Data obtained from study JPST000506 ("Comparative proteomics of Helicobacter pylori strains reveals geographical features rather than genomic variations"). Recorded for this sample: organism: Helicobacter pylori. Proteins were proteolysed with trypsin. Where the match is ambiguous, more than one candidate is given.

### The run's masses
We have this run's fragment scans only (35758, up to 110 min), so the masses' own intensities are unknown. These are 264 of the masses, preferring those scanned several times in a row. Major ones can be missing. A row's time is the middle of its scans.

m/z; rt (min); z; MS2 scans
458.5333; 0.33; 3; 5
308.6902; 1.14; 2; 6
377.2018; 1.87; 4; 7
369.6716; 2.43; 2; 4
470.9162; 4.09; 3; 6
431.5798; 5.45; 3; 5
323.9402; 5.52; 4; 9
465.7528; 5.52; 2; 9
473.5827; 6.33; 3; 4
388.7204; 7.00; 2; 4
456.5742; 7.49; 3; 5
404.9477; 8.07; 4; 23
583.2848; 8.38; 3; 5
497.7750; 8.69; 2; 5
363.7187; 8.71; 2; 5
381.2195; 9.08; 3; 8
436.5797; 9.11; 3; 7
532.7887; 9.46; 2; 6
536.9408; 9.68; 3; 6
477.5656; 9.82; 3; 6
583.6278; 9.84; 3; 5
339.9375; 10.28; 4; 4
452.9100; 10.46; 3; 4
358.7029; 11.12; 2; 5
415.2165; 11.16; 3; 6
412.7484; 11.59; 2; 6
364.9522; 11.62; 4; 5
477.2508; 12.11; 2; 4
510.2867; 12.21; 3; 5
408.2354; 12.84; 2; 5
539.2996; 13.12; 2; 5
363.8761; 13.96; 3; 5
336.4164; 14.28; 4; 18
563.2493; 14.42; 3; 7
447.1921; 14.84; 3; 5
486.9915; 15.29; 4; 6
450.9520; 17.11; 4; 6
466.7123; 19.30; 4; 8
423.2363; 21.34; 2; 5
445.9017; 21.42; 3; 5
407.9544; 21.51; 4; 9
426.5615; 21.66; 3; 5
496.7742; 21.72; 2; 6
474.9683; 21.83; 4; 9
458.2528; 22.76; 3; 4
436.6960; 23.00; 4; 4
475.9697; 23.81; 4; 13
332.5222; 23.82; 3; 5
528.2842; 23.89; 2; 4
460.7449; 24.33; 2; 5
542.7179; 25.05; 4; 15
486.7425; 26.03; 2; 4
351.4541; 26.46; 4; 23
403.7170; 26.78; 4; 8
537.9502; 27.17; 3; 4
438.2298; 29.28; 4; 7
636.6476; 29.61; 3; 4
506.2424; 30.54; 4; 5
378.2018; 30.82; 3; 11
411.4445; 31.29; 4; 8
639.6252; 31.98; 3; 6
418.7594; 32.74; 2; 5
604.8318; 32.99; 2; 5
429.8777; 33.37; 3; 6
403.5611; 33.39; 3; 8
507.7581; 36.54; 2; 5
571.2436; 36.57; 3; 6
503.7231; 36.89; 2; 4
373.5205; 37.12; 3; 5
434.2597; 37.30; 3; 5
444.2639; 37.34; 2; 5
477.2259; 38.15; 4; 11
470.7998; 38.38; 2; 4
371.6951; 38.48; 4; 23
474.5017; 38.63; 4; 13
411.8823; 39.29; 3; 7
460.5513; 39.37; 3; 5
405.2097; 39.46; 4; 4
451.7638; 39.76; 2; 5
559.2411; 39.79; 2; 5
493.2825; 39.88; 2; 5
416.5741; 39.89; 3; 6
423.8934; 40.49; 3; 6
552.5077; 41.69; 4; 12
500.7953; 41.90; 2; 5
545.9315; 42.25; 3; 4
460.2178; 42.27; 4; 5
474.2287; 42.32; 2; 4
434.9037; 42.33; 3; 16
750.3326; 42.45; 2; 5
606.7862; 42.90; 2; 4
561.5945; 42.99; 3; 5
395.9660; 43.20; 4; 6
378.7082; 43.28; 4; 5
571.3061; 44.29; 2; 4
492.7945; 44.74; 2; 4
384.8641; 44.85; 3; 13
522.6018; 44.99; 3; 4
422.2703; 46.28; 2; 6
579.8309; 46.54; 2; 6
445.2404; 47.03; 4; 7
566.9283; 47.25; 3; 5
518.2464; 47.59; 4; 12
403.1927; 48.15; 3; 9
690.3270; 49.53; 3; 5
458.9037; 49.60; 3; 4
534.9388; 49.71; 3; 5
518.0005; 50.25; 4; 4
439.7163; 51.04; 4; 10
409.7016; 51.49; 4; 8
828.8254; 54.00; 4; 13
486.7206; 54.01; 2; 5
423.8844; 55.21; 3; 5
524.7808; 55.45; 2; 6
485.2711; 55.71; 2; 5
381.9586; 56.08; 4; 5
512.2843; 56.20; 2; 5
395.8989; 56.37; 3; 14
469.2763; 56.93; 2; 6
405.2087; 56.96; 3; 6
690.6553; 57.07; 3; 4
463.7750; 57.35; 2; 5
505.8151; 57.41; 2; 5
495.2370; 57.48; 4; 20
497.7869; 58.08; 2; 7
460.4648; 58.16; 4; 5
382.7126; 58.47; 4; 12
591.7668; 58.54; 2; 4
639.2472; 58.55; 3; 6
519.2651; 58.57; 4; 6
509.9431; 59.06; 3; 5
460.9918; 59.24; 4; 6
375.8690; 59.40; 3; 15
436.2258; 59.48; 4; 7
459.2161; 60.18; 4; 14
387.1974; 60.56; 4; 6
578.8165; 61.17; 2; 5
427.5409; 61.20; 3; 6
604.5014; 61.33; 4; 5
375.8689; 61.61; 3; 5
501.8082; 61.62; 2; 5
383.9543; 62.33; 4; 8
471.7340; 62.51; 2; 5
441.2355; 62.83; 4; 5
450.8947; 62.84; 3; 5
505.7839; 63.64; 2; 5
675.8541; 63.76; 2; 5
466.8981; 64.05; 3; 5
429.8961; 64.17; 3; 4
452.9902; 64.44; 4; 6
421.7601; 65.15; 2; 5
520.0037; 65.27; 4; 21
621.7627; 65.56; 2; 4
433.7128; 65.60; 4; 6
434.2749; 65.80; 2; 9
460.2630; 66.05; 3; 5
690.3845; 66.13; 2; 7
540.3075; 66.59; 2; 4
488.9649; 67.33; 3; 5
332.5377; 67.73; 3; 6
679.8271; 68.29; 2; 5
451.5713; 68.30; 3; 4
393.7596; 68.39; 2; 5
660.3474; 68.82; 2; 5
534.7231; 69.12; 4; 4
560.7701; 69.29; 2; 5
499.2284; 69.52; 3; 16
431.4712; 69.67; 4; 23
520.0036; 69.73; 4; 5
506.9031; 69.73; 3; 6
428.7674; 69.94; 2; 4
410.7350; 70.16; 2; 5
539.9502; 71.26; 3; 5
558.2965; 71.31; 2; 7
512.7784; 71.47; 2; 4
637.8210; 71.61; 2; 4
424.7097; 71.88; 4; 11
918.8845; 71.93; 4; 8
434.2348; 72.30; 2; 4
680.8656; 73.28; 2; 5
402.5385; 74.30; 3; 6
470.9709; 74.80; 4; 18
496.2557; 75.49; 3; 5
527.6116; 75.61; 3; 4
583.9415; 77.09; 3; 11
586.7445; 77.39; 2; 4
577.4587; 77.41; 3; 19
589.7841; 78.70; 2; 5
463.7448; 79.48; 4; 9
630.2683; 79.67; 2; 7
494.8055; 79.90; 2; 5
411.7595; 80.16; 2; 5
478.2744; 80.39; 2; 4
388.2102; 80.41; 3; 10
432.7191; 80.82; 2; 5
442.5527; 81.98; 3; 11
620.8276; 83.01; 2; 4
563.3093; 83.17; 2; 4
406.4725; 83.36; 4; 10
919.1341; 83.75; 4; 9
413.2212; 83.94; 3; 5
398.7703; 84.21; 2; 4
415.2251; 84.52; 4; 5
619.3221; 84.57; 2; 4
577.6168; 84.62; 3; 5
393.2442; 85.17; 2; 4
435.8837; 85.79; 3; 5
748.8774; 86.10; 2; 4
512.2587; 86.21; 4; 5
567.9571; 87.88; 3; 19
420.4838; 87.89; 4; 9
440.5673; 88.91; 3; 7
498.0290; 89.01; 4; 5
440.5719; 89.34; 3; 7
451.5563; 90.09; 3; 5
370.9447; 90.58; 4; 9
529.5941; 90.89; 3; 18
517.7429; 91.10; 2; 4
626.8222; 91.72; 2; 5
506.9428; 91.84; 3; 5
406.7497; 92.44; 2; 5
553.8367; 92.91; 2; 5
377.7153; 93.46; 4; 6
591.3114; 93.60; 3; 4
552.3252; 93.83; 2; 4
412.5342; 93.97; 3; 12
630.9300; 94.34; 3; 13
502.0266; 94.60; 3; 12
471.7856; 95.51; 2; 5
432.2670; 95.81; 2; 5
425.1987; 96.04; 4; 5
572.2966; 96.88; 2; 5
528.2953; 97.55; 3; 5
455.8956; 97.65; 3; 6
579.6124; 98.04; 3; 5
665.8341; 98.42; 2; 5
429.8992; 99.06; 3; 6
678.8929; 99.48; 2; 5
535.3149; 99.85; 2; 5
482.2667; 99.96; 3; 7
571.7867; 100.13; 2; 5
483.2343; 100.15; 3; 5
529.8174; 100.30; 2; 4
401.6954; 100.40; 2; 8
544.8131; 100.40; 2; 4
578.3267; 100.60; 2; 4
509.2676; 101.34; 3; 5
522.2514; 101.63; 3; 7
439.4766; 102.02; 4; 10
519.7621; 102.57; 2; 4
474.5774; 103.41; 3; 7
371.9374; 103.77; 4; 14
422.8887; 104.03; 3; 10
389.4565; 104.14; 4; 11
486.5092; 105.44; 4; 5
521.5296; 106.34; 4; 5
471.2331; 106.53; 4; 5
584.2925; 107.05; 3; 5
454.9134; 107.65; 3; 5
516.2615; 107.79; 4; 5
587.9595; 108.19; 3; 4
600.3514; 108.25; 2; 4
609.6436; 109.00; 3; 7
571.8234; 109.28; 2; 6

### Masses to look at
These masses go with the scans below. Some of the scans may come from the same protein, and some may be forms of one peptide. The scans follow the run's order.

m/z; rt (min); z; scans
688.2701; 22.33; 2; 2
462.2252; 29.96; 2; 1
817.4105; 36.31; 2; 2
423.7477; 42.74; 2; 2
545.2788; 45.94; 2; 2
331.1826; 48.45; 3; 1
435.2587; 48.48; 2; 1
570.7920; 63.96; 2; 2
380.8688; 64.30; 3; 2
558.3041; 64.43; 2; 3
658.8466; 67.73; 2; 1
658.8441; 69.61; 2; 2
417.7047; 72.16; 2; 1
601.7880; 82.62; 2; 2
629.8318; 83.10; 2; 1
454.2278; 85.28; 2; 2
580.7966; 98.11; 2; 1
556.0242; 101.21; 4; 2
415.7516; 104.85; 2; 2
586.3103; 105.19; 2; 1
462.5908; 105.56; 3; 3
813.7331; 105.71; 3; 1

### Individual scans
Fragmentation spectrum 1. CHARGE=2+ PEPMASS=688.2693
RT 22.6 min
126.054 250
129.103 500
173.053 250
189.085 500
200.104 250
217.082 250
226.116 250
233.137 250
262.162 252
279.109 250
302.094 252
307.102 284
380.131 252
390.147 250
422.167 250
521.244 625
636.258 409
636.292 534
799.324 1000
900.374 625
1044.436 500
ID: DTDGSTYDVC(cam)SR (0.90)
Source protein: Outer membrane beta-barrel protein (HGK51_07025, A0ABD7CEH1)
Peak identities:
a2	189.085
b2	217.082
y4	521.244
y7	900.374
y9	1044.436

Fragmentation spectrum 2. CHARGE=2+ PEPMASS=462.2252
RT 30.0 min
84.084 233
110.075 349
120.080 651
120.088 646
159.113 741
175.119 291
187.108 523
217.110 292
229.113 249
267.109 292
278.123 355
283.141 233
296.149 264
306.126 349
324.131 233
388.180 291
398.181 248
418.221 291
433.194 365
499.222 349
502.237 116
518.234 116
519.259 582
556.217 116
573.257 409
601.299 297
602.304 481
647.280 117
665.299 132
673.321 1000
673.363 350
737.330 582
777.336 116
ID: SVAM(ox)TGWR (0.98)
Source protein: Aminotransferase (BB413_06135, A0A2A6XFW0)
Peak identities:
a2	159.113
y1	175.119
b2	187.108
y3	418.221
y4-NH3	502.237
y4	519.259
y5-CH4SO	602.304
y6	737.330

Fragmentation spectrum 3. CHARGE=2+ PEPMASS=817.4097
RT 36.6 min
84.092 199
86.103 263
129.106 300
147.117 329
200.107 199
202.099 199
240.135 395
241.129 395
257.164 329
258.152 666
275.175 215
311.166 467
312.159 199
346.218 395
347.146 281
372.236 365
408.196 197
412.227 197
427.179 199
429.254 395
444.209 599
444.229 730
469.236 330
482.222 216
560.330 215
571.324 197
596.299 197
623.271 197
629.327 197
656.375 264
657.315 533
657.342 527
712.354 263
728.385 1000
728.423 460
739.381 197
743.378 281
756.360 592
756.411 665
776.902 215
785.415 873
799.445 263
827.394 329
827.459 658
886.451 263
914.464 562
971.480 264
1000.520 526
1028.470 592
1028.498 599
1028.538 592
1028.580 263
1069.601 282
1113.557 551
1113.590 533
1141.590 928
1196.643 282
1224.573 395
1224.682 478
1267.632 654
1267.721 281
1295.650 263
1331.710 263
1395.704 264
ID: TRADVNVASGGLM(ox)AQK (0.99)
Source protein: Heme transporter BhuA (bhuA_1, A0AAD1DAA1)
Peak identities:
b2-NH3	241.129
b2	258.152
y2	275.175
b3-NH3	312.159
b4	444.209
b6	657.342
b7-NH3	739.381
b7	756.411
p-CH4SO 2+	785.415
b9	914.464
b10	971.480
b11	1028.498
a12	1113.590
b12	1141.590

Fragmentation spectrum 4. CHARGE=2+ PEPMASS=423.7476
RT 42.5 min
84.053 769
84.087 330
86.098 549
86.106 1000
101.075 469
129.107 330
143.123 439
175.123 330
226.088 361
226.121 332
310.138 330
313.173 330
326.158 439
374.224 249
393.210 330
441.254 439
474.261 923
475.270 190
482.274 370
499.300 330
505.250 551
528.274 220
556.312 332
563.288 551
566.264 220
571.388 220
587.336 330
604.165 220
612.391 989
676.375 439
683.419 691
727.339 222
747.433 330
ID: VAIM(ox)QLR (0.90)
Source protein: Outer membrane beta-barrel protein (HGK51_07025, A0ABD7CEH1)
Peak identities:
immonium L/I	86.098
y4-CH4SO	499.300
y4	563.288
y5	676.375
y6-CH4SO	683.419
y6	747.433

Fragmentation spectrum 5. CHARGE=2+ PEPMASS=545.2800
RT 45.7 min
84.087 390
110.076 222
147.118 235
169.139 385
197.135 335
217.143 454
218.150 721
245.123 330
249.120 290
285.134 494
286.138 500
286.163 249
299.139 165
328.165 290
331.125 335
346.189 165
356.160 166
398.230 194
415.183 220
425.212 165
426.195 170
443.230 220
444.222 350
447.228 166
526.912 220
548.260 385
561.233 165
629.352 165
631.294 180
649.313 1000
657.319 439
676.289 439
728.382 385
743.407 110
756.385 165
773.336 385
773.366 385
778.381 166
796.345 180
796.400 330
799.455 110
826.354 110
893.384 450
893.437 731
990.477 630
ID: VPPFTSQDAK (0.99)
Source protein: Outer membrane beta-barrel protein (HGK51_07025, A0ABD7CEH1)
Peak identities:
y2	218.150
internal SQD	331.125
y4-H2O	443.230
y8 2+	447.228
y5	548.260
y6-H2O	631.294
y6	649.313
internal PFTSQD	676.289
y7-H2O	778.381
y8	893.437
y9	990.477

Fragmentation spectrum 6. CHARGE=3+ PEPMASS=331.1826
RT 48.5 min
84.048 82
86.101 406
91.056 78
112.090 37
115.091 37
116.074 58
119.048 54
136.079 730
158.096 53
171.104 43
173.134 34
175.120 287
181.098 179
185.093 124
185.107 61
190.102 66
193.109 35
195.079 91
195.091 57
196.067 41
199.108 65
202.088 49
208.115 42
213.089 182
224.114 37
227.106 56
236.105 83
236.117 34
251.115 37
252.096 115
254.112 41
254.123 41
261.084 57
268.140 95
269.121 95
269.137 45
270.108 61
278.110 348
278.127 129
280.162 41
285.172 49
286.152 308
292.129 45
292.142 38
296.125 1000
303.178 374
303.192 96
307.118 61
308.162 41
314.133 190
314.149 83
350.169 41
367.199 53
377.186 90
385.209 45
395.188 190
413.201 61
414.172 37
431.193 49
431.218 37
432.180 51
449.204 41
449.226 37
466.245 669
ID: DPTVIYQR (0.99)
Source protein: Heme transporter BhuA (bhuA_1, A0AAD1DAA1)
Peak identities:
immonium Y	136.079
y1	175.120
internal PT-H2O	181.098
a2	185.093
b2-H2O	195.079
internal PT	199.108
b2	213.089
y2-NH3	286.152
internal YQ	292.129
b3-H2O	296.125
y2	303.178
b3	314.133
a4	385.209
b4-H2O	395.188
b4	413.201
y3	466.245

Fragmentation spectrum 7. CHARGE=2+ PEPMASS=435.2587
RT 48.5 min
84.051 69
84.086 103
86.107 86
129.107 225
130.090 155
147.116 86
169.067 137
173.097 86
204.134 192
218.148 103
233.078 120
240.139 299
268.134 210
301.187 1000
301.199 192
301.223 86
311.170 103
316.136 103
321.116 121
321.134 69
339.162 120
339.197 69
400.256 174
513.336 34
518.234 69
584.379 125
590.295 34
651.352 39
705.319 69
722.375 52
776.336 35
ID: EGVALVPGK (0.99)
Source protein: Aminotransferase (BB413_06135, A0A2A6XFW0)
Peak identities:
y1	147.116
y2	204.134
b3-H2O	268.134
y3	301.187
b4-H2O	339.162
y4	400.256
y5	513.336
y6	584.379

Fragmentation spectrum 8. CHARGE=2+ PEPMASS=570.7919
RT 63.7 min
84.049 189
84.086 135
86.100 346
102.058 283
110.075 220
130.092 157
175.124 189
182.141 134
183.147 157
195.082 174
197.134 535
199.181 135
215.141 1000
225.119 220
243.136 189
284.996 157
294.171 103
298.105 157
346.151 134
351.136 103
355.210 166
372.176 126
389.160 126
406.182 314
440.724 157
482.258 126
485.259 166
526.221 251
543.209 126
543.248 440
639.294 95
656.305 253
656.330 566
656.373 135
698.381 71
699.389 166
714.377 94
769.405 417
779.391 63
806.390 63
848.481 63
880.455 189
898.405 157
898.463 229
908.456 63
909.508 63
ID: EIEIIHC(cam)AR (0.99)
Source protein: Transcription termination/antitermination protein NusA (nusA, P55977)
Peak identities:
a2	215.141
b2-H2O	225.119
b2	243.136
b3	372.176
y3-NH3	389.160
y3	406.182
y7-H2O 2+	440.724
b4	485.259
y4-NH3	526.221
y4	543.248
y5-NH3	639.294
y5	656.330
y6	769.405
y7-H2O	880.455
y7	898.463

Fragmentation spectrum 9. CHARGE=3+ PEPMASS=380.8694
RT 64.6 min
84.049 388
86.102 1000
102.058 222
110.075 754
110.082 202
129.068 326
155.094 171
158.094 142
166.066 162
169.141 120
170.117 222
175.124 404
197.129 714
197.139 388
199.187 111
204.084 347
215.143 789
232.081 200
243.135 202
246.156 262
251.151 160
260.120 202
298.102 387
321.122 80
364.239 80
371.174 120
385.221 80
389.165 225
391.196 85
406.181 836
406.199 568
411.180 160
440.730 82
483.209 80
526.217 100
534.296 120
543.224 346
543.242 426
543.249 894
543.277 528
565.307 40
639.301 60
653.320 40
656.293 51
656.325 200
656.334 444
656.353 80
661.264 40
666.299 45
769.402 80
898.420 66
The same neutral mass as scan 8, at another charge. Shared peaks include scan 8's b2, y3, y4, y5 and y6.
ID: EIEIIHC(cam)AR (0.99)
Source protein: Transcription termination/antitermination protein NusA (nusA, P55977)
Peak identities:
y1-NH3	158.094
a2	215.143
b2	243.135
y2	246.156
y3-NH3	389.165
y3	406.181
internal IHC(cam)	411.180
y7-H2O 2+	440.730
y4-NH3	526.217
y4	543.242
y5-NH3	639.301
y5	656.325
y6	769.402

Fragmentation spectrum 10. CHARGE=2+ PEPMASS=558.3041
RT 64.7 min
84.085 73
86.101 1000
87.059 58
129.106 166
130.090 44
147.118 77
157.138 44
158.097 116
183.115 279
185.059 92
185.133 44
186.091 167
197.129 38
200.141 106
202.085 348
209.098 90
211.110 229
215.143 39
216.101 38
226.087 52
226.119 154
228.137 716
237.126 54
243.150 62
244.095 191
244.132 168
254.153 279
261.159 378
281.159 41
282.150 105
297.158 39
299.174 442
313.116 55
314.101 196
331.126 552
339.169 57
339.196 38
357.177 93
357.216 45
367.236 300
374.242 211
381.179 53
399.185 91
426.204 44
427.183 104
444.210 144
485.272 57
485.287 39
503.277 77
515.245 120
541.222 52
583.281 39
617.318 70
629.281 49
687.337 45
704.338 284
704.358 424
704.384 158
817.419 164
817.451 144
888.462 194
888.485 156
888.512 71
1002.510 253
ID: INAISNELNK (0.99)
Source protein: Transcription termination/antitermination protein NusA (nusA, P55977)
Peak identities:
y1-NH3	130.090
a2	200.141
b2-NH3	211.110
b2	228.137
y2-NH3	244.132
y2	261.159
b3-H2O	281.159
b3-NH3	282.150
b3	299.174
internal SNE-H2O	313.116
internal SNE	331.126
internal NEL-H2O	339.169
internal NEL	357.177
y3-NH3	357.216
y3	374.242
internal ISNE	444.210
y4-H2O	485.272
y4	503.277
y5	617.318
y6-NH3	687.337
y6	704.358
y7	817.451
y8	888.485
y9	1002.510

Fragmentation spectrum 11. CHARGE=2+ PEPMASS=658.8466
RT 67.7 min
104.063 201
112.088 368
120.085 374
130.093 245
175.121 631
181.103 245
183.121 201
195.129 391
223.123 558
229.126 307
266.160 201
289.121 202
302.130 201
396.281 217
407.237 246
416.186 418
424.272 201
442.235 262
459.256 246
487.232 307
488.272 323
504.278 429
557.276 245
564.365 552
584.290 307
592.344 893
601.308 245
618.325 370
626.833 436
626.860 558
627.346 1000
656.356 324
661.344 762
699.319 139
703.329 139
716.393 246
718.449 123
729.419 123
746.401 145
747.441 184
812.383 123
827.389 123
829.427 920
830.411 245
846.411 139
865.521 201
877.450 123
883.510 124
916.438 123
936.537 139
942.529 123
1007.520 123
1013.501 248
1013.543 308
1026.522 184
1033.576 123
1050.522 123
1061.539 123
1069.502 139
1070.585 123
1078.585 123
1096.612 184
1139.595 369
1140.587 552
ID: RM(ox)ALPAPGFNAR (0.90)
Source protein: Heme transporter BhuA (bhuA_1, A0AAD1DAA1)
Peak identities:
immonium R-NH3	112.088
y1	175.121
y2-NH3	229.126
b4	488.272
b6	656.356
y6	661.344
y8	829.427
y9	942.529
y10	1013.543
b11-CH4SO	1078.585

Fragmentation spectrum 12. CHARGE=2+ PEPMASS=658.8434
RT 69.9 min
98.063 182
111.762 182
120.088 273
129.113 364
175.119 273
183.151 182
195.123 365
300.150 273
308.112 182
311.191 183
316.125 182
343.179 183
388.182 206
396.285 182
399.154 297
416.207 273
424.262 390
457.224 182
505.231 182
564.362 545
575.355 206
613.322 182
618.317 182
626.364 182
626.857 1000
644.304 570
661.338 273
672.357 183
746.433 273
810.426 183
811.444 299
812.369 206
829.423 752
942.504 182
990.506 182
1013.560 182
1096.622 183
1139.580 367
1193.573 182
Same precursor as scan 11, but 2 min later. Shared peaks include scan 11's y1, y6, y8 and y10.
ID: RM(ox)ALPAPGFNAR (0.99)
Source protein: Heme transporter BhuA (bhuA_1, A0AAD1DAA1)
Peak identities:
a1	129.113
y1	175.119
y3-NH3	343.179
b4-CH4SO	424.262
y6-NH3	644.304
y6	661.338
b8-CH4SO	746.433
b8	810.426
y8	829.423
y9	942.504
y10	1013.560

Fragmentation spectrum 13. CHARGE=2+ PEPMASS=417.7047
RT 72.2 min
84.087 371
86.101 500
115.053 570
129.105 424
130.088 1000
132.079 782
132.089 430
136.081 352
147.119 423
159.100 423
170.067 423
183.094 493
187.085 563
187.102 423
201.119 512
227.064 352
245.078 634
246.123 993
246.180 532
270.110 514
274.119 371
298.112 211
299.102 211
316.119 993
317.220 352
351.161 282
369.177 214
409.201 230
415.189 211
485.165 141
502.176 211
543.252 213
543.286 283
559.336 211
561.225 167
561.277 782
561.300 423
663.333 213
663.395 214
ID: none found

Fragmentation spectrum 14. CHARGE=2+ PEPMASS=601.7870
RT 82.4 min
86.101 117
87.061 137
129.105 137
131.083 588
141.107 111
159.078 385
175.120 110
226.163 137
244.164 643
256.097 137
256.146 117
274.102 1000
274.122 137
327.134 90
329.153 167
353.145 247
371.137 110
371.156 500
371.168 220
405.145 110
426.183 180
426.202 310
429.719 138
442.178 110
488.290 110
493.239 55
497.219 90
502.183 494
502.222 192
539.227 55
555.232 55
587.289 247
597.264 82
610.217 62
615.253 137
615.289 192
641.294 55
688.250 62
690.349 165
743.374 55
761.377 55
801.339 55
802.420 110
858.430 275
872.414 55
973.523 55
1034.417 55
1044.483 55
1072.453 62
ID: SADAPASDMIPK (0.99)
Source protein: Heme transporter BhuA (bhuA_1, A0AAD1DAA1)
Peak identities:
a2	131.083
b2	159.078
y2	244.164
b3-H2O	256.097
b3	274.102
b4-H2O	327.134
internal PASD	371.156
y8 2+	429.719
y4	488.290
y6	690.349
y7-H2O	743.374
y7	761.377
y8	858.430
y10	1044.483

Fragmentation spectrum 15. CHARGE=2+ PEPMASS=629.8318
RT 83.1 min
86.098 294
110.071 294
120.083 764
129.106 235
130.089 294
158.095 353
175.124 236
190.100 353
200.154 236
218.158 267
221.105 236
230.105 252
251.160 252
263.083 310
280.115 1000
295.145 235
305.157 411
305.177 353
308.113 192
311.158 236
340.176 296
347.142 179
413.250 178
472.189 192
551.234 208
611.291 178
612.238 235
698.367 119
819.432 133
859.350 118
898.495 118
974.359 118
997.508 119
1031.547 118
ID: no confident match

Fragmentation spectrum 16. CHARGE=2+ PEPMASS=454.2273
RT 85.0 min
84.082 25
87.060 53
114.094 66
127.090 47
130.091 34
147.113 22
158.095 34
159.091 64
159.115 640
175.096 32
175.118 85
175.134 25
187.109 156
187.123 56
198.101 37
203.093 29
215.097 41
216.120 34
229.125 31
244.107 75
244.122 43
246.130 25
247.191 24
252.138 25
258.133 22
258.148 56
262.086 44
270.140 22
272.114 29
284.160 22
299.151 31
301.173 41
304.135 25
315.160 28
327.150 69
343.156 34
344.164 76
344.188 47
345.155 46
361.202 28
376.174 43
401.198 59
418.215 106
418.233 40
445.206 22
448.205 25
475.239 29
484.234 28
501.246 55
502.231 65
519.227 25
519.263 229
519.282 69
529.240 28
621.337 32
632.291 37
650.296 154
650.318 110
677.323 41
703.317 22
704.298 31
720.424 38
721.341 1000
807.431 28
Against scan 2, this peptide measures about 16.00 Da lighter. Recurring here: that scan's b2, y1, y3 and y4. Moved by the same mass: scan 2's y6 to 721.341.
ID: SVAMTGWR (0.99)
Source protein: Aminotransferase (BB413_06135, A0A2A6XFW0)
Peak identities:
y1-NH3	158.095
immonium W	159.091
a2	159.115
y1	175.118
b2	187.109
internal GW	244.107
b3	258.148
internal TGW	345.155
y2	361.202
y3-NH3	401.198
y3	418.215
y4	519.263
b6-H2O	529.240
y5-H2O	632.291
y5	650.318
y6	721.341

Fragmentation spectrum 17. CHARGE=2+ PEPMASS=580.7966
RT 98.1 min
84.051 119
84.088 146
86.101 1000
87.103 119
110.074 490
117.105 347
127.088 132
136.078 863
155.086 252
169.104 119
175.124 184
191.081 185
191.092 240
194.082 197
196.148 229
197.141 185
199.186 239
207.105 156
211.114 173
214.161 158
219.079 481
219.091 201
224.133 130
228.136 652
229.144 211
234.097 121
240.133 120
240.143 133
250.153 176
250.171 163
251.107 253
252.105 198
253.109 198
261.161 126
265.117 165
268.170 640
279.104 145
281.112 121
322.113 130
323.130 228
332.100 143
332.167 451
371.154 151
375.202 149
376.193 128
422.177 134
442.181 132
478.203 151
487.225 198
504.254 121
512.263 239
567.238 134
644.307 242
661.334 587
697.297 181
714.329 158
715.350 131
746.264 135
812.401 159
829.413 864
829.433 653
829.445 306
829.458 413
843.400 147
Against scan 11, the neutral mass is about 156.10 Da lighter. Recurring here: that scan's y6 and y8. Shifted by that mass: that scan's b4 to 332.167 (b3 here).
ID: M(ox)ALPAPGFNAR (0.90)
Source protein: Heme transporter BhuA (bhuA_1, A0AAD1DAA1)
Peak identities:
b2	219.079
b3	332.167
y6-NH3	644.307
y6	661.334
y7-NH3	715.350
y8-NH3	812.401
y8	829.433

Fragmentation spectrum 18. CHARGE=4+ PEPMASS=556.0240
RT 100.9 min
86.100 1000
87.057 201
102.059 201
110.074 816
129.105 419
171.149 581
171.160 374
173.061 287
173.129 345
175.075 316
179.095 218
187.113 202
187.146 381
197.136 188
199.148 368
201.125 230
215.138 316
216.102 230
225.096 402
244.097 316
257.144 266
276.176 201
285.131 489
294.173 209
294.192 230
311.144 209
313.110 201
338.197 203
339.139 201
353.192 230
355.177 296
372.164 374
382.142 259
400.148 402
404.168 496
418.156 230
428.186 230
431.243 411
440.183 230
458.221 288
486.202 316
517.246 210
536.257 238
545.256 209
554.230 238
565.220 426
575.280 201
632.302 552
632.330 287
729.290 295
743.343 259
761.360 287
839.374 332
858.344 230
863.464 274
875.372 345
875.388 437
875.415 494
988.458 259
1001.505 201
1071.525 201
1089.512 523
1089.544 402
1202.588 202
ID: VVSSDGATTNSITLNEGGSHFK (0.60); something else (0.40)
Source protein: Outer membrane beta-barrel protein (HGK51_07025, A0ABD7CEH1), if the peptide is right
Peak identities:
immonium N	87.057
immonium H	110.074
a2	171.149
y3	431.243
y10-H2O 2+	536.257
b6	545.256
y7-H2O	743.343
y7	761.360
y8	875.388
y10-H2O	1071.525
y10	1089.544

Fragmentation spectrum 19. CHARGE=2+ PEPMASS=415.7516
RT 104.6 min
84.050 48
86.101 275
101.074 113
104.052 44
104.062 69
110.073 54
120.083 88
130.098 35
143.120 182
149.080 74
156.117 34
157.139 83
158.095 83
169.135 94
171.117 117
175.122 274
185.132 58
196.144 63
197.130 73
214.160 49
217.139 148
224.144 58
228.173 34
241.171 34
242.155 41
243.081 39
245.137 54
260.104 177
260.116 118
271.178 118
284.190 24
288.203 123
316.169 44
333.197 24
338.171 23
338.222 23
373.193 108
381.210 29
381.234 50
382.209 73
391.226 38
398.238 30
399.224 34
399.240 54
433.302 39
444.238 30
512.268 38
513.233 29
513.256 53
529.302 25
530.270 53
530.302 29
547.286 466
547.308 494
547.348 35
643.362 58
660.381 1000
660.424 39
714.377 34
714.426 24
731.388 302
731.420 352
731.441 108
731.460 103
ID: VAIMQLR (0.99)
Source protein: Outer membrane beta-barrel protein (HGK51_07025, A0ABD7CEH1)
Peak identities:
immonium M	104.052
a2	143.120
y1-NH3	158.095
y1	175.122
internal MQ	260.104
y2-NH3	271.178
y2	288.203
internal AIM	316.169
internal IMQ	373.193
y3-NH3	399.240
y4-NH3	530.270
y4	547.308
y5-NH3	643.362
y5	660.381
y6	731.420

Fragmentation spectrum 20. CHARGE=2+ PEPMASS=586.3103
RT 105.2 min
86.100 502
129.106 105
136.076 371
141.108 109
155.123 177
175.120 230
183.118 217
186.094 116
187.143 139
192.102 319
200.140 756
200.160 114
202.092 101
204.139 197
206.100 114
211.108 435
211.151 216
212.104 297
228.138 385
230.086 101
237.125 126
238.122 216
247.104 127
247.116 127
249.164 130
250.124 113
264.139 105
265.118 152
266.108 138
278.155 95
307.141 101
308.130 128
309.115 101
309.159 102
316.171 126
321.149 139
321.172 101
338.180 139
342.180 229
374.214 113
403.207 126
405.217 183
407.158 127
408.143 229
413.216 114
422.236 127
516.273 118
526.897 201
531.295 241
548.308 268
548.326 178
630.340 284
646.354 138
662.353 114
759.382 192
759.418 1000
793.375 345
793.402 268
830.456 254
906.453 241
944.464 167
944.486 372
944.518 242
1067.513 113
ID: NLNAPNPLYR (0.99)
Source protein: Heme transporter BhuA (bhuA_1, A0AAD1DAA1)
Peak identities:
immonium Y	136.076
y1	175.120
a2	200.140
b2-NH3	211.108
b2	228.138
internal PNP	309.159
y2	338.180
b3	342.180
b4	413.216
y4-NH3	531.295
y4	548.326
y5	662.353
y6	759.418
y7	830.456
y8	944.486

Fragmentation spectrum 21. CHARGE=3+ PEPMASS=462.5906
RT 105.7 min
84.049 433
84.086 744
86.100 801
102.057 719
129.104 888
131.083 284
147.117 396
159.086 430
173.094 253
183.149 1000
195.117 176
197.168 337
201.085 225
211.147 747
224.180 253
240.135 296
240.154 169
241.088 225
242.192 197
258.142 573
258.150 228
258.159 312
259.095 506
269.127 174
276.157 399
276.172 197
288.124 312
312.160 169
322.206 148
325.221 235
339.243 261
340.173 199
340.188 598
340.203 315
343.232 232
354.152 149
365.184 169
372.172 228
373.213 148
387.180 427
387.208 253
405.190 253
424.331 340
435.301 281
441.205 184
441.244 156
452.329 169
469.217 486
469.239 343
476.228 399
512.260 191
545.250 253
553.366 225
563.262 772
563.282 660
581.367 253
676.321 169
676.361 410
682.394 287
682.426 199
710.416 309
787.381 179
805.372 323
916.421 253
ID: KIPIEELSAEEK (0.99)
Source protein: a variant or close relative of Transcription termination/antitermination protein NusA (nusA, P55977)
Peak identities:
immonium E	102.057
y1-H2O	129.104
y1	147.117
b2-H2O	224.180
b2	242.192
y2-H2O	258.142
y2	276.157
b3	339.243
internal PIE	340.188
y3-H2O	387.180
a4	424.331
b4-NH3	435.301
b4	452.329
y4	476.228
y5-H2O	545.250
y5	563.262
b5	581.367
y6	676.361
b6	710.416
y7-H2O	787.381
y8-H2O	916.421

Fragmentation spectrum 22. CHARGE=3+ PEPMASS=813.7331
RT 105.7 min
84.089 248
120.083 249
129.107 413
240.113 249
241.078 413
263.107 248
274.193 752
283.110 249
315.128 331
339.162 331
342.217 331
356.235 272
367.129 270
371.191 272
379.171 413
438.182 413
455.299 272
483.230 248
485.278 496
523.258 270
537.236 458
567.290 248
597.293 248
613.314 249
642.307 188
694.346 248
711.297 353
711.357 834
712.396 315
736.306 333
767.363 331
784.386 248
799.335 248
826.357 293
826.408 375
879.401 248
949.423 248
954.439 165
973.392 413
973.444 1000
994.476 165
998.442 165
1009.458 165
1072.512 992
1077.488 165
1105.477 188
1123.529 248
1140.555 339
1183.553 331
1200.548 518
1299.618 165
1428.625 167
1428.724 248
ID: GGKIEQVNGQEVQVFDNGHEVR (0.90)
Source protein: a variant or close relative of Outer membrane beta-barrel protein (HGK51_07025, A0ABD7CEH1)
Peak identities:
immonium F	120.083
y2	274.193
internal GQE	315.128
b4	356.235
internal IEQ	371.191
b5	485.278
y4-NH3	523.258
y6	711.357
b7	712.396
y8	973.444
b10-NH3	994.476
y9	1072.512
b11-NH3	1123.529
b11	1140.555
y10-NH3	1183.553

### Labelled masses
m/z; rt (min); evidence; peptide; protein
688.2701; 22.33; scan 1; DTDGSTYDVC(cam)SR; Outer membrane beta-barrel protein (A0ABD7CEH1)
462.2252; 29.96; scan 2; SVAM(ox)TGWR; Aminotransferase (A0A2A6XFW0)
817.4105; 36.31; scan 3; TRADVNVASGGLM(ox)AQK; Heme transporter BhuA (A0AAD1DAA1)
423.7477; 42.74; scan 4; VAIM(ox)QLR; Outer membrane beta-barrel protein (A0ABD7CEH1)
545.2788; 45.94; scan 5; VPPFTSQDAK; Outer membrane beta-barrel protein (A0ABD7CEH1)
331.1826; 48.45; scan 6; DPTVIYQR; Heme transporter BhuA (A0AAD1DAA1)
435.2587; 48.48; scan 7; EGVALVPGK; Aminotransferase (A0A2A6XFW0)
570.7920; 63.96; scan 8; EIEIIHC(cam)AR; nusA
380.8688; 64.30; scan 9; EIEIIHC(cam)AR; nusA
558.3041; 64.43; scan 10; INAISNELNK; nusA
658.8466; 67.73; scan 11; RM(ox)ALPAPGFNAR; Heme transporter BhuA (A0AAD1DAA1)
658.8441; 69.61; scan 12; RM(ox)ALPAPGFNAR; Heme transporter BhuA (A0AAD1DAA1)
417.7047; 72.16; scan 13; not assigned; -
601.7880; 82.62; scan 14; SADAPASDMIPK; Heme transporter BhuA (A0AAD1DAA1)
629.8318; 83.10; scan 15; not assigned; -
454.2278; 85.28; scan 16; SVAMTGWR; Aminotransferase (A0A2A6XFW0)
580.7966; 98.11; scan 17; M(ox)ALPAPGFNAR; Heme transporter BhuA (A0AAD1DAA1)
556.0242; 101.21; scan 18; VVSSDGATTNSITLNEGGSHFK (uncertain); Outer membrane beta-barrel protein (A0ABD7CEH1), if the peptide is right
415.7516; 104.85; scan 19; VAIMQLR; Outer membrane beta-barrel protein (A0ABD7CEH1)
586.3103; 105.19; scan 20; NLNAPNPLYR; Heme transporter BhuA (A0AAD1DAA1)
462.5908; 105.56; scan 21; KIPIEELSAEEK; a variant or close relative of nusA
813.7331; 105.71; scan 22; GGKIEQVNGQEVQVFDNGHEVR; a variant or close relative of Outer membrane beta-barrel protein (A0ABD7CEH1)

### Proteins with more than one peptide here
- Scans 1, 4, 5, 19 and 22: 4 peptides of Outer membrane beta-barrel protein (HGK51_07025, A0ABD7CEH1) or of its close relatives. Scan 18 may belong here too.
- Scans 2, 7 and 16: 2 peptides of Aminotransferase (BB413_06135, A0A2A6XFW0). These scans cover residues 237-244 and 348-356 of its 390 residues.
- Scans 3, 6, 11, 12, 14, 17 and 20: 6 peptides of Heme transporter BhuA (bhuA_1, A0AAD1DAA1). These scans cover residues 66-81, 523-532, 622-629, 831-842 and 845-856 of its 863 residues.
- Scans 8, 9, 10 and 21: 3 peptides of Transcription termination/antitermination protein NusA (nusA, P55977) or of its close relatives.